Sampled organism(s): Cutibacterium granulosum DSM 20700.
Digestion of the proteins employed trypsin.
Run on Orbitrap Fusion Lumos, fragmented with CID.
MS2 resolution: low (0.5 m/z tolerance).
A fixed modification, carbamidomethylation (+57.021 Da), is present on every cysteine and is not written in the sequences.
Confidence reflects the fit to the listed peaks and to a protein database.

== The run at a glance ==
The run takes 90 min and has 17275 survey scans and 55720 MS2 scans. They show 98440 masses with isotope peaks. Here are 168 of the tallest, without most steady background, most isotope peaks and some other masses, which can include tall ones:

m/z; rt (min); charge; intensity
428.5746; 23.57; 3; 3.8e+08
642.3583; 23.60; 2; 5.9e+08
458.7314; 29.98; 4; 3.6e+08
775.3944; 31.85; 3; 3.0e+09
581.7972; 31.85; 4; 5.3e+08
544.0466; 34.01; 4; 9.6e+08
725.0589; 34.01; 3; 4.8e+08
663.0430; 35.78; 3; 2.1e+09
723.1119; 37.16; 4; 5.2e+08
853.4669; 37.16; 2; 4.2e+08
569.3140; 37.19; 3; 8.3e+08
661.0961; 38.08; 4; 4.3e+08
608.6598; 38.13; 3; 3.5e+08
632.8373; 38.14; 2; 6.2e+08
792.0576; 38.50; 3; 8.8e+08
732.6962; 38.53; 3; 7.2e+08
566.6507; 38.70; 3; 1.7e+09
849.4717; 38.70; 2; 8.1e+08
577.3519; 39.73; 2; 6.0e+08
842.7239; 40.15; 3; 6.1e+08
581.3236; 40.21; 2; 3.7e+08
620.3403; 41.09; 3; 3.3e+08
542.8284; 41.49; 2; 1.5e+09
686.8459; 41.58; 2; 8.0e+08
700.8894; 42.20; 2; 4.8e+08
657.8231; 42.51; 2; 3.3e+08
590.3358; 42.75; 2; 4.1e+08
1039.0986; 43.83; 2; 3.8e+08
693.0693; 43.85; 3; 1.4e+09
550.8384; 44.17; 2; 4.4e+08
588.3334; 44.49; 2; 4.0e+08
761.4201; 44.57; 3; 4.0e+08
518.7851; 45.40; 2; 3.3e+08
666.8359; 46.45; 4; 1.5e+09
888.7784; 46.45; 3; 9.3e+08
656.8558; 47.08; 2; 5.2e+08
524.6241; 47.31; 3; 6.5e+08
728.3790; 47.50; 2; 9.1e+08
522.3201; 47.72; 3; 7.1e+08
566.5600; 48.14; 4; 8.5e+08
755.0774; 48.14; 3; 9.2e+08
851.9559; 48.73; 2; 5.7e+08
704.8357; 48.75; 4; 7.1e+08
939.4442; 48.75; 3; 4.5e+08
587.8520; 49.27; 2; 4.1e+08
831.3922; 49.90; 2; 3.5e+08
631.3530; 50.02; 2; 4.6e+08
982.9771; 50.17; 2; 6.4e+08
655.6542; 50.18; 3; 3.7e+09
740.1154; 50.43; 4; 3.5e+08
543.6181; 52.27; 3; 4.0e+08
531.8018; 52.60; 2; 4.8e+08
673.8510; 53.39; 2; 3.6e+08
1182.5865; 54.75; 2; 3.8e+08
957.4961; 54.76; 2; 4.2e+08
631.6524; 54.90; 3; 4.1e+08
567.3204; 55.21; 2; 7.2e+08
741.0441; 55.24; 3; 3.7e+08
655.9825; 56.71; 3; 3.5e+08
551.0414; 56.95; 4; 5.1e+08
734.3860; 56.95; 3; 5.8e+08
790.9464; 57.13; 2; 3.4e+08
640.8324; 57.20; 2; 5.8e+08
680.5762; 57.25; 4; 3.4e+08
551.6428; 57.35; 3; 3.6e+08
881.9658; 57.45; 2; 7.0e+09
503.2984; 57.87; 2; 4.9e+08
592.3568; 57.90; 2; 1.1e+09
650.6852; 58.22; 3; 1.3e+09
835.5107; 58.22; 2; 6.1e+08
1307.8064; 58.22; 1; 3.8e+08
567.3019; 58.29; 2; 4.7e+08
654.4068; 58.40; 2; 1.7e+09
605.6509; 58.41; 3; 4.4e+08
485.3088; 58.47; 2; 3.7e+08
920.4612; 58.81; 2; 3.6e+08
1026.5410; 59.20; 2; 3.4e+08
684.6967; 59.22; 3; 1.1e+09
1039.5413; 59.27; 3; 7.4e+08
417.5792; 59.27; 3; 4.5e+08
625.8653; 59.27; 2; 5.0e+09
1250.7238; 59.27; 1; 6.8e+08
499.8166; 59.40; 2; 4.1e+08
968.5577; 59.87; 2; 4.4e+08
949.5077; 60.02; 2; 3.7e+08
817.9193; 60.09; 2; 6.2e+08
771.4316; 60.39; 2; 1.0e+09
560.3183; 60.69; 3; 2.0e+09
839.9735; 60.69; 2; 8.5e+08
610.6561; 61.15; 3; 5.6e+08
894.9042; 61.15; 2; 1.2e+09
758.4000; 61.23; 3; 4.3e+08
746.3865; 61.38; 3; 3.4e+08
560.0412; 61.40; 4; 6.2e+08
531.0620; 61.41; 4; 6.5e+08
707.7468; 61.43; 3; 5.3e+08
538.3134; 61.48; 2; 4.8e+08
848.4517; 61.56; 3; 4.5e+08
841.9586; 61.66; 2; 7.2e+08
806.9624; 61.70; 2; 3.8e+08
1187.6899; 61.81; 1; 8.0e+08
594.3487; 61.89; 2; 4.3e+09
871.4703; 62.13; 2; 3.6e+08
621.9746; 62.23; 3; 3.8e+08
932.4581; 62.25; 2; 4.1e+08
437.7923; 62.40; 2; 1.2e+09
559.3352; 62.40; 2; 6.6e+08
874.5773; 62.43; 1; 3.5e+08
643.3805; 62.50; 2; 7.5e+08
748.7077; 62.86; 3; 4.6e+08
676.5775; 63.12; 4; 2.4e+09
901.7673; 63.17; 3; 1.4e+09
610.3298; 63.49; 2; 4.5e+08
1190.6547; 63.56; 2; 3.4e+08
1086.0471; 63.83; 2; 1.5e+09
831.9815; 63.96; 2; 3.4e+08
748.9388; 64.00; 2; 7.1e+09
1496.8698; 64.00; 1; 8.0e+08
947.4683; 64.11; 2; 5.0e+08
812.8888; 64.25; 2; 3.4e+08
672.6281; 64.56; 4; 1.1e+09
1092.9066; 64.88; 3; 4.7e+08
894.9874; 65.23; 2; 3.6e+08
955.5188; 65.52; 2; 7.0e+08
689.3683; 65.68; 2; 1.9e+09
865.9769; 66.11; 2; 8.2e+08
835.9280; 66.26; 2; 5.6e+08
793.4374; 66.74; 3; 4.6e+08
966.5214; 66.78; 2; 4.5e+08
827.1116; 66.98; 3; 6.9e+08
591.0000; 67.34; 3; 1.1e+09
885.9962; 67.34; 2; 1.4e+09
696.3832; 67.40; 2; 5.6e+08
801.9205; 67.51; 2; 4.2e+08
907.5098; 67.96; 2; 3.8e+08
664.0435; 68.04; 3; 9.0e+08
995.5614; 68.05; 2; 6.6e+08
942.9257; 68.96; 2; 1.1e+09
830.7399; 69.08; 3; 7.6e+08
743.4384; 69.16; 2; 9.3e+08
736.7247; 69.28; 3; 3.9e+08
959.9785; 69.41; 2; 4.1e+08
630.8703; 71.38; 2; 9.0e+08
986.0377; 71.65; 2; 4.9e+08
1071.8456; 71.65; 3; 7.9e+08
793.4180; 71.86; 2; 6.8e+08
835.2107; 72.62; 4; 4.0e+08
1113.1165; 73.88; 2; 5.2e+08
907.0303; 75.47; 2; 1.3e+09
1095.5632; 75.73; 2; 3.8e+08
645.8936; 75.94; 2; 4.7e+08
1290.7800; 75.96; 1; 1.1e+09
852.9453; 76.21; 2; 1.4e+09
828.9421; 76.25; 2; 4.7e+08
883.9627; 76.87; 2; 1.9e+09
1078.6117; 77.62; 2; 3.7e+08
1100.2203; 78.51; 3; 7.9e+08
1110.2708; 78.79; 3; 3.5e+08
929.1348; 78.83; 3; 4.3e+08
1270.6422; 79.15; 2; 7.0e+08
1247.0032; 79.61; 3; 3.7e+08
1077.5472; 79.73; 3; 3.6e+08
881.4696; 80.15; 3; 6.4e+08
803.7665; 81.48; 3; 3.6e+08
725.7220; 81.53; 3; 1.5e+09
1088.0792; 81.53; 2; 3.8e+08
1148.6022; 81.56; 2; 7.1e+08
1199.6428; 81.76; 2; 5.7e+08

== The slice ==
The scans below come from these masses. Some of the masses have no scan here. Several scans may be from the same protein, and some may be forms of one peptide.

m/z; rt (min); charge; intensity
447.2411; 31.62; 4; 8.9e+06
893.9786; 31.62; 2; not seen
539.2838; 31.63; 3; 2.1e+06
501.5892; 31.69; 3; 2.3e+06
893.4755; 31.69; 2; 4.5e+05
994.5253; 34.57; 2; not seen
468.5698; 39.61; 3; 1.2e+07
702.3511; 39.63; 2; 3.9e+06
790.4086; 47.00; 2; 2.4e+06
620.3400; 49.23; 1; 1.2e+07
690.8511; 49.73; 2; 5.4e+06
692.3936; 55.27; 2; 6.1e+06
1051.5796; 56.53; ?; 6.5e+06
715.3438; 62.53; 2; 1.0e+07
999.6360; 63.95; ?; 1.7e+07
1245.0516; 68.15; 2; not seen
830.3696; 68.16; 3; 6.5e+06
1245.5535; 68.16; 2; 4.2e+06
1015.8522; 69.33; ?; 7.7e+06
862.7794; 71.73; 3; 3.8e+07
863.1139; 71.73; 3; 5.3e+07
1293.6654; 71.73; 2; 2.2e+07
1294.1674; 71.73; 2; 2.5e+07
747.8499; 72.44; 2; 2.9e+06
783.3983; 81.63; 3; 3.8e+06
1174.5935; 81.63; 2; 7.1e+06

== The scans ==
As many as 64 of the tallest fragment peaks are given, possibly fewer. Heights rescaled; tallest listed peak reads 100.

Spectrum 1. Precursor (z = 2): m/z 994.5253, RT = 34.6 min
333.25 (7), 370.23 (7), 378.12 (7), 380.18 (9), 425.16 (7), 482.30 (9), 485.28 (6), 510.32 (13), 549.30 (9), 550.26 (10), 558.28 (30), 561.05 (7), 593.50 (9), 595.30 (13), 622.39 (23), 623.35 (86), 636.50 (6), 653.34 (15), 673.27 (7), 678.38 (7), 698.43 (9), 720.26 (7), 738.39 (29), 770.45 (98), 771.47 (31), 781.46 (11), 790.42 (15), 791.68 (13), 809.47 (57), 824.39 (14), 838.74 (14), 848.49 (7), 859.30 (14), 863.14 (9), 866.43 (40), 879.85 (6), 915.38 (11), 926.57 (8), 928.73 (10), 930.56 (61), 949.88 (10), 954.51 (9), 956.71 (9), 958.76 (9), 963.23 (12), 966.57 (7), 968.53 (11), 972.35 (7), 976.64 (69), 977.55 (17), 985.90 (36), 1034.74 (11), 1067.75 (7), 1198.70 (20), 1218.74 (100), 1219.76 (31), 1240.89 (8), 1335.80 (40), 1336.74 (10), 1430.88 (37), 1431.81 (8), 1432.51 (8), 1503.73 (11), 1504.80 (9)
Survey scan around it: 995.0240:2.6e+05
Explained peaks: 485.28 y4, 653.34 y6 +PA, 790.42 y7 +H, 1034.74 y9 +IM, 1218.74 y11 +AI, 1430.88 y13 +PD, 558.28 b5, 770.45 b7 +PD, 954.51 b9 +AI, 1067.75 b10 +I, 1198.70 b11 +M, 1335.80 b12 +H, 1503.73 b14 +PA, 370.23 y3-H2O, 636.50 y6-NH3, 824.39 b8-NH3, 926.57 a9, 985.90 prec-H2O++, 771.47 b7 13C, 1219.76 y11 13C, 1336.74 b12 13C, 1431.81 y13 13C, 1504.80 b14 13C
Top candidate: AAQMRPDAIIMHPAPVNR
Posterior probability: 99%

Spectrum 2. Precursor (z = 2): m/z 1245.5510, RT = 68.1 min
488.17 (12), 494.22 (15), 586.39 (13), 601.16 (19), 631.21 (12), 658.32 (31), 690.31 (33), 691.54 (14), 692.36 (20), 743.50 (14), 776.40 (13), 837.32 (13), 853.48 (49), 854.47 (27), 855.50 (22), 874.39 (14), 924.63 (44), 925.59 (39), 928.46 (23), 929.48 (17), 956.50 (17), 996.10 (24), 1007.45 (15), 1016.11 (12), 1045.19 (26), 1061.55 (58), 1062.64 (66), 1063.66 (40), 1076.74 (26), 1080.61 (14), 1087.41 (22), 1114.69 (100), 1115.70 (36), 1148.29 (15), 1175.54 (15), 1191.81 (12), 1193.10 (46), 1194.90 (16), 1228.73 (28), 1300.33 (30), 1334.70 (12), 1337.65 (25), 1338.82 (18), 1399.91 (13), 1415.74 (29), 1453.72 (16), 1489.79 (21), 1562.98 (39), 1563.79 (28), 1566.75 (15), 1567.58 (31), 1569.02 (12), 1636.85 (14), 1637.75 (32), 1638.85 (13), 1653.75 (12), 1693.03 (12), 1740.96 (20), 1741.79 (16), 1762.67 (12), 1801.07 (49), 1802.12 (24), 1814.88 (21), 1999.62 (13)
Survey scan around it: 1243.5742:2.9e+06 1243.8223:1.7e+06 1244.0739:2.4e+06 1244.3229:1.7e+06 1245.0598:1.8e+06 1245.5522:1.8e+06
Explained peaks: 690.31 y6, 853.48 y7 +Y, 924.63 y8 +A, 1061.55 y9 +H, 1337.65 y11 +YL, 488.17 b5, 837.32 b8 +DFS, 1636.85 b15, 854.47 y7 13C, 1338.82 y11 13C
Top candidate: FDAGPDFSAEDYLHAYGLTDER picked at isotope +1
Posterior probability: 85%
Competing matches: anything else [15%]

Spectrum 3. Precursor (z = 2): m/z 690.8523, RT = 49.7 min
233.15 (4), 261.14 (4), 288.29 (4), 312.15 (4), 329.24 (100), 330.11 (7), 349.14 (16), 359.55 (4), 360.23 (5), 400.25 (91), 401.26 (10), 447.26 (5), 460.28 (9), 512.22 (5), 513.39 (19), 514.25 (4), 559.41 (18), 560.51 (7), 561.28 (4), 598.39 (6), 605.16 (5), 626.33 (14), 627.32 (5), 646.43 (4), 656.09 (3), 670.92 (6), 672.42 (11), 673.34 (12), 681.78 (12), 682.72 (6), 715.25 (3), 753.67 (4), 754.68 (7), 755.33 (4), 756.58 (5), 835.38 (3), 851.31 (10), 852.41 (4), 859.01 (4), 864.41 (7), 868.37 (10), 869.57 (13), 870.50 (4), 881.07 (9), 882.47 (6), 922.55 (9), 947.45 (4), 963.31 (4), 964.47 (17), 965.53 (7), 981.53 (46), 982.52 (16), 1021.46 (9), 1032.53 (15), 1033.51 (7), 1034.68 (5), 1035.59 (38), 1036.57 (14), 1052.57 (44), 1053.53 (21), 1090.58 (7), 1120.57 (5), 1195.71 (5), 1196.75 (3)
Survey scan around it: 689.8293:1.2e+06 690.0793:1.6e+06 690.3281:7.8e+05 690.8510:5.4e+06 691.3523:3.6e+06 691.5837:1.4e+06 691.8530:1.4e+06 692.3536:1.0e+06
Explained peaks: 329.24 y3 +PGR, 400.25 y4 +A, 513.39 y5 +L, 626.33 y6 +L, 869.57 y8 +DQ, 1032.53 y9 +Y, 1195.71 y10 +Y, 598.39 y10++, 349.14 b3 +NAY, 512.22 b4 +Y, 627.32 b5 +D, 755.33 b6 +Q, 868.37 b7 +L, 981.53 b8 +L, 1052.57 b9 +A, 312.15 y3-NH3, 851.31 b7-NH3, 964.47 b8-NH3, 1035.59 b9-NH3, 681.78 prec-H2O++, 401.26 y4 13C, 514.25 y5 13C, 870.50 y8 13C, 965.53 b8-NH3 13C, 982.52 b8 13C, 1033.51 y9 13C, 1036.57 b9-NH3 13C, 1053.53 b9 13C, 1196.75 y10 13C
Top candidate: NAYYDQLLAPGR
Posterior probability: 99%

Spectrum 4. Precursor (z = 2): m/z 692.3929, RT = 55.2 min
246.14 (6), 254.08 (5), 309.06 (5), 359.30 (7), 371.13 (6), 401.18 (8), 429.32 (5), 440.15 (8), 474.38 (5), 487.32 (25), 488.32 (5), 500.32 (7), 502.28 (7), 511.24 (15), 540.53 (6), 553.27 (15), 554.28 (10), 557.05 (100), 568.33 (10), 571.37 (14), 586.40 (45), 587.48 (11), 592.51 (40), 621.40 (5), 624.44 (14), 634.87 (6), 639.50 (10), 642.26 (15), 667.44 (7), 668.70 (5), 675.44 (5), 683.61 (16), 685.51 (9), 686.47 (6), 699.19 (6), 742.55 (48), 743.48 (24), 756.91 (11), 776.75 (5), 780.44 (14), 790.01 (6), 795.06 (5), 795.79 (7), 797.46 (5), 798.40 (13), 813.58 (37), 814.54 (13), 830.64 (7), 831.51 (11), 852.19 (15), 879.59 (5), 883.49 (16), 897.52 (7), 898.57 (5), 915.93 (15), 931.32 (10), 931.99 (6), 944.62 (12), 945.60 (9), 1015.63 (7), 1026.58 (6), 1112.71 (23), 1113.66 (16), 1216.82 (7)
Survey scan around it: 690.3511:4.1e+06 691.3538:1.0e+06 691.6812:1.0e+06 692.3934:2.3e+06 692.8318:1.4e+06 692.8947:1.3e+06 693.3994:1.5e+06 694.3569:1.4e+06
Explained peaks: 246.14 y2 +AR, 359.30 y3 +L, 487.32 y4 +Q, 586.40 y5 +V, 685.51 y6 +V, 742.55 y7 +G, 813.58 y8 +A, 944.62 y9 +M, 1015.63 y10 +A, 1112.71 y11 +P, 557.05 y11++, 592.51 y12++ +A, 571.37 b6, 642.26 b7 +A, 798.40 b9 +GV, 897.52 b10 +V, 568.33 y5-H2O, 667.44 y6-H2O, 254.08 b3-H2O, 553.27 b6-H2O, 624.44 b7-H2O, 780.44 b9-H2O, 879.59 b10-H2O, 683.61 prec-H2O++, 488.32 y4 13C, 587.48 y5 13C, 743.48 y7 13C, 814.54 y8 13C, 898.57 b10 13C, 945.60 y9 13C, 1113.66 y11 13C
Top candidate: LSAPAMAGVVQLAR
Posterior probability: 99%

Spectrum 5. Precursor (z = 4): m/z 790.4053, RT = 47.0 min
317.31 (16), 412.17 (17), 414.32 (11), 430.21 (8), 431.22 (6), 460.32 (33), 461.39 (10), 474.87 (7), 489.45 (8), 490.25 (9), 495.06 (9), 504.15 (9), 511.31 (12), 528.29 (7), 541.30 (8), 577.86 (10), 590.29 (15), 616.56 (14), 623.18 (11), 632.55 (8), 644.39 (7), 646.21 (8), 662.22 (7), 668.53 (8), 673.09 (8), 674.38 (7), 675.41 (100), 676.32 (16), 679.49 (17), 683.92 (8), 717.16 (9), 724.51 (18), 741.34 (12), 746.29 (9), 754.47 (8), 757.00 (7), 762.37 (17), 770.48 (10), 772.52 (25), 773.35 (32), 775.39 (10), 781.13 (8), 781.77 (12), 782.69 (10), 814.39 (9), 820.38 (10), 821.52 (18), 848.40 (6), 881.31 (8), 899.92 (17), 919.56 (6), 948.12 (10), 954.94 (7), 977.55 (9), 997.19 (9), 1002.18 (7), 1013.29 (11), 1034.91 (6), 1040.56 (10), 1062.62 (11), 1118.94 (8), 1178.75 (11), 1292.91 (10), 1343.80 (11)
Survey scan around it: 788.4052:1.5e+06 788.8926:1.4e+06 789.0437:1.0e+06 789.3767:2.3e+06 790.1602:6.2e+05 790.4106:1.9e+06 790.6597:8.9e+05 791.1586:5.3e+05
Explained peaks: nothing assigned
Top candidate: no peptide assigned

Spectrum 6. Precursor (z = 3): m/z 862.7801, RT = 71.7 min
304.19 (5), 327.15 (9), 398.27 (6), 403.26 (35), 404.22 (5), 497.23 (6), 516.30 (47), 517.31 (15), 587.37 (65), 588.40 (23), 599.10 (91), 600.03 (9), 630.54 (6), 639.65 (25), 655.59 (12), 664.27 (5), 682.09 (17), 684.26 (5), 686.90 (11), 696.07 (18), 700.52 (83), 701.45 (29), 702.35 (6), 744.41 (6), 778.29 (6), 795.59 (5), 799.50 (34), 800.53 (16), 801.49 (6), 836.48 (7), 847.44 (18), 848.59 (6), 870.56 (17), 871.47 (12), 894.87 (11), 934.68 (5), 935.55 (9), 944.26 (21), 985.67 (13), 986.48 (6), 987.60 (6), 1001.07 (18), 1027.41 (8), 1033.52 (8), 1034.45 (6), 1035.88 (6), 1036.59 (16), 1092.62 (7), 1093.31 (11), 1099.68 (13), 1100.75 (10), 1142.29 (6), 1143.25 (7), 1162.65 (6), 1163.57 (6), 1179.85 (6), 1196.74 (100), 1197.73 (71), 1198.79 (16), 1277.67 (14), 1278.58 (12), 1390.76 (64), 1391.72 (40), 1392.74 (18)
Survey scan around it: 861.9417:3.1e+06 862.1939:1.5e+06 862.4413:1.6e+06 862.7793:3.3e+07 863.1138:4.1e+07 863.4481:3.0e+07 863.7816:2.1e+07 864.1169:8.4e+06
Explained peaks: 403.26 y3 +VER, 516.30 y4 +I, 587.37 y5 +A, 700.52 y6 +L, 799.50 y7 +V, 870.56 y8 +A, 985.67 y9 +D, 1099.68 y10 +N, 1196.74 y11 +P, 599.10 y11++, 655.59 y12++ +L, 847.44 b7, 1033.52 b9 +SV, 1162.65 b10 +E, 1277.67 b11 +D, 639.65 b11++, 1390.76 b12 +L, 696.07 b12++, 744.41 b13++ +P, 894.87 b16++ +NDA, 944.26 b17++ +V, 1092.62 b20++ +LAI, 1142.29 b21++ +V, 686.90 b12-H2O++, 404.22 y3 13C, 588.40 y5 13C, 701.45 y6 13C, 800.53 y7 13C, 848.59 b7 13C, 871.47 y8 13C, 986.48 y9 13C, 1034.45 b9 13C, 1100.75 y10 13C, 1197.73 y11 13C, 1278.58 b11 13C, 1391.72 b12 13C
Top candidate: YASQHFLSVEDLPNDAVLAIVER
Posterior probability: 99%

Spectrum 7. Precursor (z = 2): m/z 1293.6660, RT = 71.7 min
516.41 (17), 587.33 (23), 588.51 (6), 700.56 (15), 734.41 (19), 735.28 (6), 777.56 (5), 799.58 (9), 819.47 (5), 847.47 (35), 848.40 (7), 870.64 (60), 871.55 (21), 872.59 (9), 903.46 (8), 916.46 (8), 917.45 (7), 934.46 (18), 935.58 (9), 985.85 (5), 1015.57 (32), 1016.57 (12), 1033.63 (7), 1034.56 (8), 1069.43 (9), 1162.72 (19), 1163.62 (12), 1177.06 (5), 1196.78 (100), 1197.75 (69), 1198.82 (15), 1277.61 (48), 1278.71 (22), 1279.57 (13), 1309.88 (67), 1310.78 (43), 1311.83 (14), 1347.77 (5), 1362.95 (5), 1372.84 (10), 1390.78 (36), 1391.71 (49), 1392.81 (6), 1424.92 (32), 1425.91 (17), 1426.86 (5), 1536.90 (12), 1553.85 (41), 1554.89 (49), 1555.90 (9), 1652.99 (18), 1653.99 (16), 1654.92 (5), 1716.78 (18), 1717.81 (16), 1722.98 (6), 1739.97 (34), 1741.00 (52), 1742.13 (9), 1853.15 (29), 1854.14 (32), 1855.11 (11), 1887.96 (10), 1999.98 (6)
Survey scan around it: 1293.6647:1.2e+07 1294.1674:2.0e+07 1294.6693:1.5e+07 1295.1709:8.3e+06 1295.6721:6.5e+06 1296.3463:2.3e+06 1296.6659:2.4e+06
Same neutral mass as scan 6, at another charge and at about the same time. Recurring here: that scan's b11, b12, y4, y6, y7, y8, y9 and y11.
Explained peaks: 516.41 y4, 700.56 y6 +LA, 799.58 y7 +V, 870.64 y8 +A, 985.85 y9 +D, 1196.78 y11 +PN, 1309.88 y12 +L, 1424.92 y13 +D, 1553.85 y14 +E, 777.56 y14++, 1652.99 y15 +V, 1739.97 y16 +S, 1853.15 y17 +L, 1069.43 y19++ +HF, 1177.06 y21++ +SQ, 734.41 b6, 847.47 b7 +L, 934.46 b8 +S, 1033.63 b9 +V, 1162.72 b10 +E, 1277.61 b11 +D, 1390.78 b12 +L, 1716.78 b15 +PND, 1999.98 b18 +AVL, 1536.90 y14-NH3, 1722.98 y16-NH3, 916.46 b8-H2O, 1015.57 b9-H2O, 1372.84 b12-H2O, 819.47 a7, 1362.95 a12, 587.33 b5 or y5, 735.28 b6 13C, 848.40 b7 13C, 871.55 y8 13C, 935.58 b8 13C, 1163.62 b10 13C, 1197.75 y11 13C, 1278.71 b11 13C, 1310.78 y12 13C, 1425.91 y13 13C, 1554.89 y14 13C, 1653.99 y15 13C, 1717.81 b15 13C, 1854.14 y17 13C
Top candidate: YASQHFLSVEDLPNDAVLAIVER
Posterior probability: 99%

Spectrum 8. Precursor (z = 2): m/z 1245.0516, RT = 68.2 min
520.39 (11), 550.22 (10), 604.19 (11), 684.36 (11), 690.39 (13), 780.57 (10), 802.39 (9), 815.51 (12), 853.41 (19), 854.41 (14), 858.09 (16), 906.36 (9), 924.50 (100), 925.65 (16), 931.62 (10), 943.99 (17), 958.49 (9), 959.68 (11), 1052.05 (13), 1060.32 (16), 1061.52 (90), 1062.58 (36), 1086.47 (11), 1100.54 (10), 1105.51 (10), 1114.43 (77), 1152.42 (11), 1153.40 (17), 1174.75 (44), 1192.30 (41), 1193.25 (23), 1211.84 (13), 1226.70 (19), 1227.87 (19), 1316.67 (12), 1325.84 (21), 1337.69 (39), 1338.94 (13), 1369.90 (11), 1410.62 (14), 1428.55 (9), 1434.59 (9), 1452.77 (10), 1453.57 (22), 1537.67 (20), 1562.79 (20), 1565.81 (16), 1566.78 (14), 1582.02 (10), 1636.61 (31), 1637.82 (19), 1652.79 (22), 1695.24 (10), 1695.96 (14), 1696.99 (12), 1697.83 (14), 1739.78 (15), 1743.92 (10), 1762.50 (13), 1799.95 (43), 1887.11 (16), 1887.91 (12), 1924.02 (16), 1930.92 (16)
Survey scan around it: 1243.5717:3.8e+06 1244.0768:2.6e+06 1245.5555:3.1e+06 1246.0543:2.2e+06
Explained peaks: 520.39 y4, 690.39 y6 +GL, 853.41 y7 +Y, 924.50 y8 +A, 1061.52 y9 +H, 1174.75 y10 +L, 1337.69 y11 +Y, 1452.77 y12 +D, 1652.79 y14 +AE, 1739.78 y15 +S, 943.99 y16++ +F, 1114.43 y20++, 1152.42 b11, 1428.55 b13 +YL, 1565.81 b14 +H, 1636.61 b15 +A, 1799.95 b16 +Y, 1410.62 b13-H2O, 1537.67 a14, 925.65 y8 13C, 1062.58 y9 13C, 1566.78 b14 13C
Top candidate: FDAGPDFSAEDYLHAYGLTDER
Posterior probability: 99%

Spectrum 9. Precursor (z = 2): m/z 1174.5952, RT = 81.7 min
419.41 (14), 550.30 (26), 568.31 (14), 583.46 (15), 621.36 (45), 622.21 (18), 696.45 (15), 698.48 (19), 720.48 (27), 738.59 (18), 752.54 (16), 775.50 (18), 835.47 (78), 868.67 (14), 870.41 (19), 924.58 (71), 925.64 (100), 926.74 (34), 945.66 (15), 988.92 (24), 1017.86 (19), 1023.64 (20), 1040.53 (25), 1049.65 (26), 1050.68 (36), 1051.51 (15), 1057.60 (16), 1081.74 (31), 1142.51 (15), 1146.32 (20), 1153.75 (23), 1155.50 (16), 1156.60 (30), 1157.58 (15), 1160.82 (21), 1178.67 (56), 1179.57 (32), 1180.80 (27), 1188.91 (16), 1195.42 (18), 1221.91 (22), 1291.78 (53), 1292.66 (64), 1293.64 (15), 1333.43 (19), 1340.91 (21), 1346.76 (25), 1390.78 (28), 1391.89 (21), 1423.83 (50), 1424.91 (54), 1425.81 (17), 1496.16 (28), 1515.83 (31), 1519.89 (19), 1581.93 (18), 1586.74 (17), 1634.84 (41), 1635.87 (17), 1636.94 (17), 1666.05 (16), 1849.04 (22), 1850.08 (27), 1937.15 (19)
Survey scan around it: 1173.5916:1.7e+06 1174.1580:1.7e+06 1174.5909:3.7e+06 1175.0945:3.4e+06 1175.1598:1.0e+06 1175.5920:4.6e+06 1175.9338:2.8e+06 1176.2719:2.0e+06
Explained peaks: 419.41 y3 +MLR, 550.30 y4 +M, 621.36 y5 +A, 720.48 y6 +V, 835.47 y7 +D, 1049.65 y9 +DV, 1178.67 y10 +E, 1291.78 y11 +I, 1390.78 y12 +V, 1519.89 y13 +E, 1634.84 y14 +D, 1849.04 y16 +TL, 1057.60 b10, 583.46 b6-H2O, 696.45 b7-H2O, 622.21 y5 13C, 1179.57 y10 13C, 1391.89 y12 13C, 1635.87 y14 13C, 1850.08 y16 13C
Top candidate: LGEISTLDEVIEDVDVAMMLR
Posterior probability: 99%

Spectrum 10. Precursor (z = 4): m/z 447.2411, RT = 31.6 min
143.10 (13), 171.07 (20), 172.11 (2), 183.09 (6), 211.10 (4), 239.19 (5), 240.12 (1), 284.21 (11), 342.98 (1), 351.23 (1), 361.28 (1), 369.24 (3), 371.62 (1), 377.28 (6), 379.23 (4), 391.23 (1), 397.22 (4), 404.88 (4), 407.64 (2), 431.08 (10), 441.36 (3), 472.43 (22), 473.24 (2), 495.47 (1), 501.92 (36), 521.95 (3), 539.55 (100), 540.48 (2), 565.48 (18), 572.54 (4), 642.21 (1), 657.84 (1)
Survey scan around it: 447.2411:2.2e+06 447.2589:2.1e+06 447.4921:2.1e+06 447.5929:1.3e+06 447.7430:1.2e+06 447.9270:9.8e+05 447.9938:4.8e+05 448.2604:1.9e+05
Explained peaks: 501.92 y12+++, 539.55 y13+++ +L, 572.54 y14+++ +V, 171.07 b2 +AV, 284.21 b3 +L, 143.10 a2
Top candidate: AVLPFHEHLTHLSER
Posterior probability: 98%

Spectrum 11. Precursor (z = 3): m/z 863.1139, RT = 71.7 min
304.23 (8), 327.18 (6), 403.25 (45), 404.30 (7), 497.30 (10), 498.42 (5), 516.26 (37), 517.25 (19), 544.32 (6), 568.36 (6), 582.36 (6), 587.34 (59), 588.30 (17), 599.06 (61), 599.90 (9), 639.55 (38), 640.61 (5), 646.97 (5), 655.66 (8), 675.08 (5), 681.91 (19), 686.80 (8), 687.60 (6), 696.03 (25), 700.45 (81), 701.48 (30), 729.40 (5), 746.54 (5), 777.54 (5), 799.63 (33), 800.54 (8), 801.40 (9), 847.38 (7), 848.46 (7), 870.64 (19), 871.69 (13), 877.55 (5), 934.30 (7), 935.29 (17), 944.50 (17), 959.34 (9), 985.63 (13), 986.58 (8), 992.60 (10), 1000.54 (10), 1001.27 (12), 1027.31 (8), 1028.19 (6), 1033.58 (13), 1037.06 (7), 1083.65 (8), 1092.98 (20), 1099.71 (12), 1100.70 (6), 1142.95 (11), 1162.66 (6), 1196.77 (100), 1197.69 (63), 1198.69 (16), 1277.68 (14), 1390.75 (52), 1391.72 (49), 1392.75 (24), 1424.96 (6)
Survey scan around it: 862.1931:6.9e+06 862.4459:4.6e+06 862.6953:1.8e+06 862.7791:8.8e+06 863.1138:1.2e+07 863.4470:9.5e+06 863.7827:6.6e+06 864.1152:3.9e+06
Explained peaks: 403.25 y3 +VER, 516.26 y4 +I, 700.45 y6 +LA, 799.63 y7 +V, 870.64 y8 +A, 985.63 y9 +D, 1099.71 y10 +N, 1196.77 y11 +P, 599.06 y11++, 655.66 y12++ +L, 1424.96 y13 +D, 777.54 y14++ +E, 847.38 b7, 1033.58 b9 +SV, 1162.66 b10 +E, 1277.68 b11 +D, 639.55 b11++, 1390.75 b12 +L, 696.03 b12++, 801.40 b14++ +PN, 1092.98 b20++, 935.29 b17-H2O++, 1027.31 b19-H2O++, 1083.65 b20-H2O++, 587.34 b5 or y5, 1000.54 b18++ or y18++, 404.30 y3 13C, 701.48 y6 13C, 800.54 y7 13C, 871.69 y8 13C, 986.58 y9 13C, 1100.70 y10 13C, 1197.69 y11 13C, 1391.72 b12 13C
Top candidate: YASQHFLSVEDLPNDAVLAIVER picked at isotope +1
Posterior probability: 60%
Competing matches: YASQHFLSVEDLPN(deam)DAVLAIVER [35%]

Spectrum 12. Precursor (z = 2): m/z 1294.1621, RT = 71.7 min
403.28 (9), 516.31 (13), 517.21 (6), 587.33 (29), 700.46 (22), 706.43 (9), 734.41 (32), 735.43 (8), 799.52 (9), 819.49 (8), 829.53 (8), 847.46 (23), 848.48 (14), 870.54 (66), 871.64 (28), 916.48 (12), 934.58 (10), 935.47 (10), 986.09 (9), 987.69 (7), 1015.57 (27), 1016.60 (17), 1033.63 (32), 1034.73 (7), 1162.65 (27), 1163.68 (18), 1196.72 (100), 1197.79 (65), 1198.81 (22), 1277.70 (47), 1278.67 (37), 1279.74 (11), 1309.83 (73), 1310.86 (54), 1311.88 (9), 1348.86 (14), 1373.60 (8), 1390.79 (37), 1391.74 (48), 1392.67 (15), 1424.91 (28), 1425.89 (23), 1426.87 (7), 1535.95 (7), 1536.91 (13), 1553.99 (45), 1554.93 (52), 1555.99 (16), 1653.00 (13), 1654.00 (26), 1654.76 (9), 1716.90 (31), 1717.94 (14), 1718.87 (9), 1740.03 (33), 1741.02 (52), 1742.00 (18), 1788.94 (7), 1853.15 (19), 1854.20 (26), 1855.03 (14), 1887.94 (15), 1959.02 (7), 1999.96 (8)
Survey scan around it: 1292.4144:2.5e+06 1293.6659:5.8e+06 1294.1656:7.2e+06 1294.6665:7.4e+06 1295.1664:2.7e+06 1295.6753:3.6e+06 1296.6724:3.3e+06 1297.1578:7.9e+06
Explained peaks: 403.28 y3 +VER, 516.31 y4 +I, 700.46 y6 +LA, 799.52 y7 +V, 870.54 y8 +A, 1197.79 y11 +PN(deam)D, 1310.86 y12 +L, 1425.89 y13 +D, 1554.93 y14 +E, 1654.00 y15 +V, 1741.02 y16 +S, 1854.20 y17 +L, 587.33 b5, 734.41 b6 +F, 847.46 b7 +L, 934.58 b8 +S, 1033.63 b9 +V, 1162.65 b10 +E, 1277.70 b11 +D, 1390.79 b12 +L, 1788.94 b16, 1887.94 b17 +V, 1536.91 y14-H2O, 829.53 b7-H2O, 916.48 b8-H2O, 1015.57 b9-H2O, 706.43 a6, 819.49 a7, 735.43 b6 13C, 848.48 b7 13C, 871.64 y8 13C, 1034.73 b9 13C, 1163.68 b10 13C, 1198.81 y11 13C, 1278.67 b11 13C, 1311.88 y12 13C, 1426.87 y13 13C, 1555.99 y14 13C, 1742.00 y16 13C, 1855.03 y17 13C
Top candidate: YASQHFLSVEDLPN(deam)DAVLAIVER
Posterior probability: 40%
Competing matches: YASQHFLSVEDLPNDAVLAIVER picked at isotope +1 [20%]; YASQ(deam)HFLSVEDLPNDAVLAIVER [10%]; anything else [30%]

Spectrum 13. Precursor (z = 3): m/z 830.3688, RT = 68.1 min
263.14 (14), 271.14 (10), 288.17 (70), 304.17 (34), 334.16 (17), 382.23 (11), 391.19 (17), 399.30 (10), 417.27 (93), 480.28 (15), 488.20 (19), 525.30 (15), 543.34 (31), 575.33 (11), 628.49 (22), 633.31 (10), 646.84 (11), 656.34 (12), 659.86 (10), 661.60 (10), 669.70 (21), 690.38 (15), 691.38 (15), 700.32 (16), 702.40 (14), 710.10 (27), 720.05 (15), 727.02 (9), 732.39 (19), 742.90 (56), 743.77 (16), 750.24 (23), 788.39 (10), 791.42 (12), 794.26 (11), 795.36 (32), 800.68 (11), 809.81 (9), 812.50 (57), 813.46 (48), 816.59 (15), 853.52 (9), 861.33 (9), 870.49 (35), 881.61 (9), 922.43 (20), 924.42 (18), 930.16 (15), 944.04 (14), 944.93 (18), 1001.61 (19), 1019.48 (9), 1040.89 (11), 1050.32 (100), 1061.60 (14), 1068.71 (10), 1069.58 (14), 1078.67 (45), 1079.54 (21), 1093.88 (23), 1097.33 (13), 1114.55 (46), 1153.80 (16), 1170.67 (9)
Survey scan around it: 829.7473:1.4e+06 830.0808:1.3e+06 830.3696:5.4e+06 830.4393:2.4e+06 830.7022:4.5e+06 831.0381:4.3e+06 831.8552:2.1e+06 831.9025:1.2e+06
The same neutral mass as scan 8, at another charge and at about the same time. Recurring here: that scan's y6, y7, y8, y9 and y16++.
Explained peaks: 304.17 y2 +ER, 633.31 y5 +LTD, 690.38 y6 +G, 853.52 y7 +Y, 924.42 y8 +A, 1061.60 y9 +H, 727.02 y12++ +DYL, 791.42 y13++ +E, 870.49 y15++ +SA, 944.04 y16++ +F, 1001.61 y17++ +D, 1050.32 y18++ +P, 1078.67 y19++ +G, 742.90 y20+++ +A, 263.14 b2 +FD, 334.16 b3 +A, 391.19 b4 +G, 488.20 b5 +P, 750.24 b7 +DF, 809.81 b15-H2O++
Top candidate: FDAGPDFSAEDYLHAYGLTDER
Posterior probability: 99%

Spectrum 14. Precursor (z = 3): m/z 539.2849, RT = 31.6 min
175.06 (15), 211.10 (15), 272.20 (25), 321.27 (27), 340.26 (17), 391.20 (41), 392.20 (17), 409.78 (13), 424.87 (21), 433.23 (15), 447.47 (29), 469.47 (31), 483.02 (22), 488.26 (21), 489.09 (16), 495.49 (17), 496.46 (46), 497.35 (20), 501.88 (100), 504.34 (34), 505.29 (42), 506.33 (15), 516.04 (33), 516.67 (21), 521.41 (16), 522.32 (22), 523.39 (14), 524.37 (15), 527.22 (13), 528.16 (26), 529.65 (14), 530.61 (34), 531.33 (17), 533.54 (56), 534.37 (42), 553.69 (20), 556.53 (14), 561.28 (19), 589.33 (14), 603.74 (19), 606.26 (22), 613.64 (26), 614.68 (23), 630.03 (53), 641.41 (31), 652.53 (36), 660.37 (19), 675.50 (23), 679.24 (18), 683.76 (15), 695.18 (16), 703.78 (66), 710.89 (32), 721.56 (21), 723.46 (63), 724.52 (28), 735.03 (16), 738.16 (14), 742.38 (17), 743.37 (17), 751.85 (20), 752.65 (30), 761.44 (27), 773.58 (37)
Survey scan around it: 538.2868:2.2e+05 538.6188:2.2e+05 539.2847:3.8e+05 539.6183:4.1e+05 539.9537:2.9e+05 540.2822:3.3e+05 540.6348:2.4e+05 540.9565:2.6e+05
Explained peaks: 175.06 y1 +R, 391.20 y3 +SE, 504.34 y4 +L, 641.41 y5 +H, 742.38 y6 +T, 561.28 y9++ +EHL, 630.03 y10++ +H, 703.78 y11++ +F, 469.47 y11+++, 751.85 y12++ +P, 501.88 y12+++, 211.10 b2 +LP, 761.44 b6, 613.64 b10++, 721.56 b12++ +SE, 340.26 b3-H2O, 533.54 prec-H2O+++
Top candidate: LPFHEHLTHLSER
Posterior probability: 99%

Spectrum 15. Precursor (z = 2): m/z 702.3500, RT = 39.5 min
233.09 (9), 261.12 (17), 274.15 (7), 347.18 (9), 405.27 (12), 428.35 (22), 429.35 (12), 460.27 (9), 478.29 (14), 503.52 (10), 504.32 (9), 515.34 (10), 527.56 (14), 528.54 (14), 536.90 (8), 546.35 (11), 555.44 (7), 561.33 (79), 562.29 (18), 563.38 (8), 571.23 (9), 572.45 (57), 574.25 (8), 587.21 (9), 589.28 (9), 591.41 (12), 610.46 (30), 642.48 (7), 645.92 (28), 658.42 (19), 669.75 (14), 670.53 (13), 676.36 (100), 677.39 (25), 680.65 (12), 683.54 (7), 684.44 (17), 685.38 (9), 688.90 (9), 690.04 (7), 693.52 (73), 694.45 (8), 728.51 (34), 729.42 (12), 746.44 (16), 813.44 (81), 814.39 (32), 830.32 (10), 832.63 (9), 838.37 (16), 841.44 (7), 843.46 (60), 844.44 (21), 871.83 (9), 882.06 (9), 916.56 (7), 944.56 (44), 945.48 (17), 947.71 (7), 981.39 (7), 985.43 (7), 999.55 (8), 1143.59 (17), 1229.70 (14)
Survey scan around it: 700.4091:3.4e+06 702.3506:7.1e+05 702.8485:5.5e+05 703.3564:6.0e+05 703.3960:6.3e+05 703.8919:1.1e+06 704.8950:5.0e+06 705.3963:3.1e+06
Explained peaks: 274.15 y2 +VR, 405.27 y3 +M, 504.32 y4 +V, 561.33 y5 +G, 676.36 y6 +N(deam), 813.44 y7 +H, 944.56 y8 +M, 536.90 y9++ +Q, 1143.59 y10 +A, 572.45 y10++, 645.92 y11++ +F, 261.12 b2 +IF, 460.27 b4 +AQ, 591.41 b5 +M, 728.51 b6 +H, 843.46 b7 +N(deam), 999.55 b9 +GV, 1229.70 b11 +MV, 658.42 y6-H2O, 574.25 b5-NH3, 981.39 b9-H2O, 693.52 prec-H2O++, 562.29 y5 13C, 677.39 y6 13C, 729.42 b6 13C, 814.39 y7 13C, 844.44 b7 13C, 945.48 y8 13C
Top candidate: IFAQMHN(deam)GVMVR
Posterior probability: 99%

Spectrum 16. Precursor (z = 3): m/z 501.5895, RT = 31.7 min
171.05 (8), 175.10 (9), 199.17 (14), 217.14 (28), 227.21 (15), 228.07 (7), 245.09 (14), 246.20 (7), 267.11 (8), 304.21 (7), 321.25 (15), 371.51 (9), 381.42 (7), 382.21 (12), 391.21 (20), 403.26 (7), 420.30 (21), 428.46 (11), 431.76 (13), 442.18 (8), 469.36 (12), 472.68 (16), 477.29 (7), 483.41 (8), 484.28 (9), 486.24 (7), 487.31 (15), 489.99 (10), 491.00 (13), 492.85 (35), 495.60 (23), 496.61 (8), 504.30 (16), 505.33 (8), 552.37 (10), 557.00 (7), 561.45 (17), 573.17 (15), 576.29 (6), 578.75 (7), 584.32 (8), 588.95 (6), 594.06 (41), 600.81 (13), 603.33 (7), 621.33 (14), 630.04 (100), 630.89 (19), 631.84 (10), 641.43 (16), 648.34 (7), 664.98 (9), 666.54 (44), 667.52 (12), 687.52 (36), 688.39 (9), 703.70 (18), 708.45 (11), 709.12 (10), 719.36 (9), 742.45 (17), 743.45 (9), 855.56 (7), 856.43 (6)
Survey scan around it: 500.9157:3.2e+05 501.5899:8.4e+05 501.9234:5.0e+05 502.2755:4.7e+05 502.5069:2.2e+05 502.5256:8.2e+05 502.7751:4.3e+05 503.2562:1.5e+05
Compared with scan 14, this peptide measures about 113.09 Da lighter. Recurring here: that scan's y1, y3, y4, y5, y6, y9++, y10++ and y11++. Shifted by that mass, divided by the ion's charge: that scan's b6 to 648.34 (b5 here), b10++ to 557.00 (b9++ here), b12++ to 664.98 (b11++ here).
Explained peaks: 175.10 y1 +R, 304.21 y2 +E, 391.21 y3 +S, 504.30 y4 +L, 641.43 y5 +H, 321.25 y5++, 742.45 y6 +T, 855.56 y7 +L, 428.46 y7++, 561.45 y9++ +EH, 630.04 y10++ +H, 703.70 y11++ +F, 245.09 b2 +PF, 382.21 b3 +H, 648.34 b5 +EH, 381.42 b6++ +L, 431.76 b7++ +T, 557.00 b9++ +HL, 664.98 b11++ +SE, 486.24 y4-H2O, 487.31 y4-NH3, 217.14 a2, 495.60 prec-H2O+++, 743.45 y6 13C
Top candidate: PFHEHLTHLSER
Posterior probability: 99%

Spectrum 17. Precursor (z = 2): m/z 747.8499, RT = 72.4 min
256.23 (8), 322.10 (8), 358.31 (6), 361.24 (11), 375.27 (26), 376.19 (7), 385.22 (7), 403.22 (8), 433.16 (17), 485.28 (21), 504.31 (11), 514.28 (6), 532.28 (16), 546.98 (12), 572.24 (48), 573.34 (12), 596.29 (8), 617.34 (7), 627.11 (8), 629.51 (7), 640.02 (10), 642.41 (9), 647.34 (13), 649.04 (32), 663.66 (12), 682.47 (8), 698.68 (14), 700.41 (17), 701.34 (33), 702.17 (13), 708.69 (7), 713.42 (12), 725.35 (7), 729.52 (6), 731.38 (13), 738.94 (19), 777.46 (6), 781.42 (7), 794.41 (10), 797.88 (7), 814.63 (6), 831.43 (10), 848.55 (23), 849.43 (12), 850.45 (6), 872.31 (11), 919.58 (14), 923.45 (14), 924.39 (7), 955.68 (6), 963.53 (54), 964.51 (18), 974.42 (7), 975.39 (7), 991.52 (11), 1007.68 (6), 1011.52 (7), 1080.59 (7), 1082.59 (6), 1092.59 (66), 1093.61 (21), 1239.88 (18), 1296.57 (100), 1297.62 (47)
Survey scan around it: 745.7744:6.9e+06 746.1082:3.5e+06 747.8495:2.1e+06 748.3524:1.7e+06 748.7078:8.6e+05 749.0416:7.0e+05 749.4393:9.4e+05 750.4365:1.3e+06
Explained peaks: 322.10 y2 +FR, 485.28 y3 +Y, 572.24 y4 +S, 701.34 y5 +E, 848.55 y6 +F, 963.53 y7 +D, 1092.59 y8 +E, 546.98 y8++, 1296.57 y10 +GF, 649.04 y10++, 256.23 b3 +VVG, 403.22 b4 +F, 532.28 b5 +E, 647.34 b6 +D, 794.41 b7 +F, 923.45 b8 +E, 831.43 y6-NH3, 385.22 b4-H2O, 514.28 b5-H2O, 375.27 a4, 504.31 a5, 738.94 prec-H2O++, 573.34 y4 13C, 702.17 y5 13C, 849.43 y6 13C, 924.39 b8 13C, 964.51 y7 13C, 1093.61 y8 13C, 1297.62 y10 13C
Top candidate: VVGFEDFESYFR
Posterior probability: 99%

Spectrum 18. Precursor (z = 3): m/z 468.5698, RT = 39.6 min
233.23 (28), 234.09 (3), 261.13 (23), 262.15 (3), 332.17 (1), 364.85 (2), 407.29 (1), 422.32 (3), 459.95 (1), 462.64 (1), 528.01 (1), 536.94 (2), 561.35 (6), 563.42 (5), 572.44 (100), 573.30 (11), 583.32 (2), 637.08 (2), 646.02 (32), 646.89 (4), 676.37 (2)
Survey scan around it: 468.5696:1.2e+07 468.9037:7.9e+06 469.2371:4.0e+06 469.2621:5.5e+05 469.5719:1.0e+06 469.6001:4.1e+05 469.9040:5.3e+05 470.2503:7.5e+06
Same neutral mass as scan 15, at another charge and at about the same time. The peaks in common include scan 15's b2, y5, y6, y9++, y10++ and y11++.
Explained peaks: 561.35 y5, 676.37 y6 +N(deam), 536.94 y9++ +QMH, 572.44 y10++ +A, 646.02 y11++ +F, 261.13 b2 +IF, 422.32 b7++, 233.23 a2
Top candidate: IFAQMHN(deam)GVMVR
Posterior probability: 98%

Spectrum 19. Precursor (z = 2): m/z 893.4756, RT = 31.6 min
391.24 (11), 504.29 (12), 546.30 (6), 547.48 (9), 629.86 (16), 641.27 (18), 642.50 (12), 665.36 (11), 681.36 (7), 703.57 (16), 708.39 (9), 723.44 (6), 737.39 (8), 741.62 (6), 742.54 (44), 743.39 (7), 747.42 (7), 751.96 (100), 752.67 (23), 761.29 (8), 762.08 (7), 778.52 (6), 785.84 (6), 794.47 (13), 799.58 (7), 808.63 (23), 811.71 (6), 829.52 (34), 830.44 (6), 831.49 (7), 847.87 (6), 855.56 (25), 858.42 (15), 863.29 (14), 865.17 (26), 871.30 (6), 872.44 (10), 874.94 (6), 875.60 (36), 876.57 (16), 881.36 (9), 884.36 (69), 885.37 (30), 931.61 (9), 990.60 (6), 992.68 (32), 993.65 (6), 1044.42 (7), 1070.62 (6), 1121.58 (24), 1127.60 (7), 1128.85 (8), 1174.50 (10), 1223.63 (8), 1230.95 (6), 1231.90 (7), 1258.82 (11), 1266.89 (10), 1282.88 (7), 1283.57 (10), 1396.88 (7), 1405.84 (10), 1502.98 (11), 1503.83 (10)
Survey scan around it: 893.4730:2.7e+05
Compared with scan 14, the neutral mass is about 170.10 Da heavier. Shared peaks include scan 14's y3, y4, y5, y6, y10++, y11++ and y12++. Moved by the same mass: that scan's b6 to 931.61 (b8 here).
Explained peaks: 391.24 y3 +SER, 504.29 y4 +L, 641.27 y5 +H, 742.54 y6 +T, 855.56 y7 +L, 992.68 y8 +H, 1121.58 y9 +E, 1258.82 y10 +H, 629.86 y10++, 1405.84 y11 +F, 703.57 y11++, 1502.98 y12 +P, 751.96 y12++, 808.63 y13++ +L, 858.42 y14++ +V, 665.36 b6, 794.47 b7 +E, 931.61 b8 +H, 1044.42 b9 +L, 1282.88 b11 +TH, 799.58 y13-H2O++, 1127.60 b10-H2O, 884.36 prec-H2O++, 743.39 y6 13C, 993.65 y8 13C, 1503.83 y12 13C
Top candidate: AVLPFHEHLTHLSER
Posterior probability: 99%

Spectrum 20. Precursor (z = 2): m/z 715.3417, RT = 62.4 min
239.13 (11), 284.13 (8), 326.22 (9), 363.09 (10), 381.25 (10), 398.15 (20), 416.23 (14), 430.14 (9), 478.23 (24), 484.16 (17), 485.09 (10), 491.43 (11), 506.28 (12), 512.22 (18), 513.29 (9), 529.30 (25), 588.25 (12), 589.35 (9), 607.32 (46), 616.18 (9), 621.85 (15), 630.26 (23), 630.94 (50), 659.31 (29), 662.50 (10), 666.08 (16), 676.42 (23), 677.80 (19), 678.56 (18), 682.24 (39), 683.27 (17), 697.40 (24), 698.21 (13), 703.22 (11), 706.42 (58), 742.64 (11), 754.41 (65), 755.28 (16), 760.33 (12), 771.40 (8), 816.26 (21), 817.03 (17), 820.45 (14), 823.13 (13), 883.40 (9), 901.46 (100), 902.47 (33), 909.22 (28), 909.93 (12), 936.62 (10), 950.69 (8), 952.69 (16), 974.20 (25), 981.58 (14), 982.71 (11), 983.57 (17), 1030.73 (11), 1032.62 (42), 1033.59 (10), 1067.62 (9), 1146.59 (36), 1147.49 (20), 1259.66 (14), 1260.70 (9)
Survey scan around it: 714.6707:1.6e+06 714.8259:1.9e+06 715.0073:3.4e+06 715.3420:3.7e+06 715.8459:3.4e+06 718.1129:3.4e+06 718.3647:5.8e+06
Explained peaks: 478.23 y4, 607.32 y5 +E, 754.41 y6 +F, 901.46 y7 +F, 1032.62 y8 +M, 1146.59 y9 +N, 1259.66 y10 +I, 666.08 y11++ +A, 284.13 b3 +VAI, 398.15 b4 +N, 529.30 b5 +M, 676.42 b6 +F, 1067.62 b9 +FED, 883.40 y7-H2O, 381.25 b4-NH3, 512.22 b5-NH3, 659.31 b6-NH3, 706.42 prec-H2O++, 755.28 y6 13C, 902.47 y7 13C, 1033.59 y8 13C, 1147.49 y9 13C, 1260.70 y10 13C
Top candidate: VAINMFFEDSTR
Posterior probability: 99%

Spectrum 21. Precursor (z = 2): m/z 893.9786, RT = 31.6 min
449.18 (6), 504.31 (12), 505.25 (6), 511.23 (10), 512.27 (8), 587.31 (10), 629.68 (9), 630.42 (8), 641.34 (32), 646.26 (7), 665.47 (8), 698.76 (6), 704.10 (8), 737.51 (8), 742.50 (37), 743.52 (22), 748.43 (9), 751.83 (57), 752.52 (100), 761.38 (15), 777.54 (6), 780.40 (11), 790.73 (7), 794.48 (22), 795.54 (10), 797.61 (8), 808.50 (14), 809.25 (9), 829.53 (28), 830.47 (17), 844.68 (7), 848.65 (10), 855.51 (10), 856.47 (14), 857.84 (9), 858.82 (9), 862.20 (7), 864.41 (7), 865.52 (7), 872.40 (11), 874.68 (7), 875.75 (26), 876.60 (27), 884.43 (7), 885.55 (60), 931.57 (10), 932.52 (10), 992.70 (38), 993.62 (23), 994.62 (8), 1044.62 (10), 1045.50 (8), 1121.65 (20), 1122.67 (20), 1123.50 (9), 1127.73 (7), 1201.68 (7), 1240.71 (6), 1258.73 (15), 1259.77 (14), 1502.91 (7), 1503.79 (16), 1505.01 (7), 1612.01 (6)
Explained peaks: 504.31 y4, 641.34 y5 +H, 742.50 y6 +T, 855.51 y7 +L, 992.70 y8 +H, 1121.65 y9 +E, 1258.73 y10 +H, 1502.91 y12 +PF, 751.83 y12++, 808.50 y13++ +L, 665.47 b6, 794.48 b7 +E, 931.57 b8 +H, 1044.62 b9 +L, 1612.01 b14, 1240.71 y10-H2O, 1127.73 b10-H2O, 743.52 y6 13C, 795.54 b7 13C, 993.62 y8 13C, 1259.77 y10 13C
Top candidate: AVLPFHEHLTHLSER picked at isotope +1
Posterior probability: 99%

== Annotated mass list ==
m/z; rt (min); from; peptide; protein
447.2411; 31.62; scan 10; AVLPFHEHLTHLSER; Acetyltransferase (A0A9X5LVA8)
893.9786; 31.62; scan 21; AVLPFHEHLTHLSER picked at isotope +1; Acetyltransferase (A0A9X5LVA8)
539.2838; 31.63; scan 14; LPFHEHLTHLSER; Acetyltransferase (A0A9X5LVA8)
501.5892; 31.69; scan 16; PFHEHLTHLSER; Acetyltransferase (A0A9X5LVA8)
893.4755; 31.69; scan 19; AVLPFHEHLTHLSER; Acetyltransferase (A0A9X5LVA8)
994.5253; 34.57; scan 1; AAQMRPDAIIMHPAPVNR; pyrB
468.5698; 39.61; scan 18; IFAQMHN(deam)GVMVR; pyrB
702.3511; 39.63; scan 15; IFAQMHN(deam)GVMVR; pyrB
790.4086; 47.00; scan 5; unknown; -
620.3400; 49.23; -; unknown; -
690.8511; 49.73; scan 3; NAYYDQLLAPGR; pyrB
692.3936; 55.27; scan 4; LSAPAMAGVVQLAR; Acetyltransferase (A0A9X5LVA8)
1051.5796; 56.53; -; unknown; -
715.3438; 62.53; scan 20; VAINMFFEDSTR; pyrB
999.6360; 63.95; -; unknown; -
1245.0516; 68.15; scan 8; FDAGPDFSAEDYLHAYGLTDER; pyrB
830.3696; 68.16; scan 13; FDAGPDFSAEDYLHAYGLTDER; pyrB
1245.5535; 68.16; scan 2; FDAGPDFSAEDYLHAYGLTDER picked at isotope +1; pyrB
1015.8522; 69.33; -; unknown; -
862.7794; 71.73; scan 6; YASQHFLSVEDLPNDAVLAIVER; pyrB
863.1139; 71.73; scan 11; YASQHFLSVEDLPNDAVLAIVER picked at isotope +1 (uncertain); pyrB
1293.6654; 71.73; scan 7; YASQHFLSVEDLPNDAVLAIVER; pyrB
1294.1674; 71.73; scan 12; YASQHFLSVEDLPN(deam)DAVLAIVER (only a guess); pyrB, if the peptide is right
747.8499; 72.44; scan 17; VVGFEDFESYFR; Acetyltransferase (A0A9X5LVA8)
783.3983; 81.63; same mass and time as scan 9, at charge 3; LGEISTLDEVIEDVDVAMMLR; pyrB
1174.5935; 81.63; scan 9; LGEISTLDEVIEDVDVAMMLR; pyrB

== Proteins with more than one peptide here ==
- Scans 1, 2, 3, 6, 7, 8, 9, 11, 13, 15, 18 and 20: 7 peptides of Aspartate carbamoyltransferase (pyrB, A0A9X5R3D8). These scans cover residues 13-35, 52-63, 117-128, 208-228, 234-273 and 289-300 of its 314 residues. Scan 12 may belong here too.
- Scans 4, 10, 14, 16, 17, 19 and 21: 5 peptides of Acetyltransferase (L860_02875, A0A9X5LVA8). These scans cover residues 99-113, 144-155 and 229-242 of its 279 residues.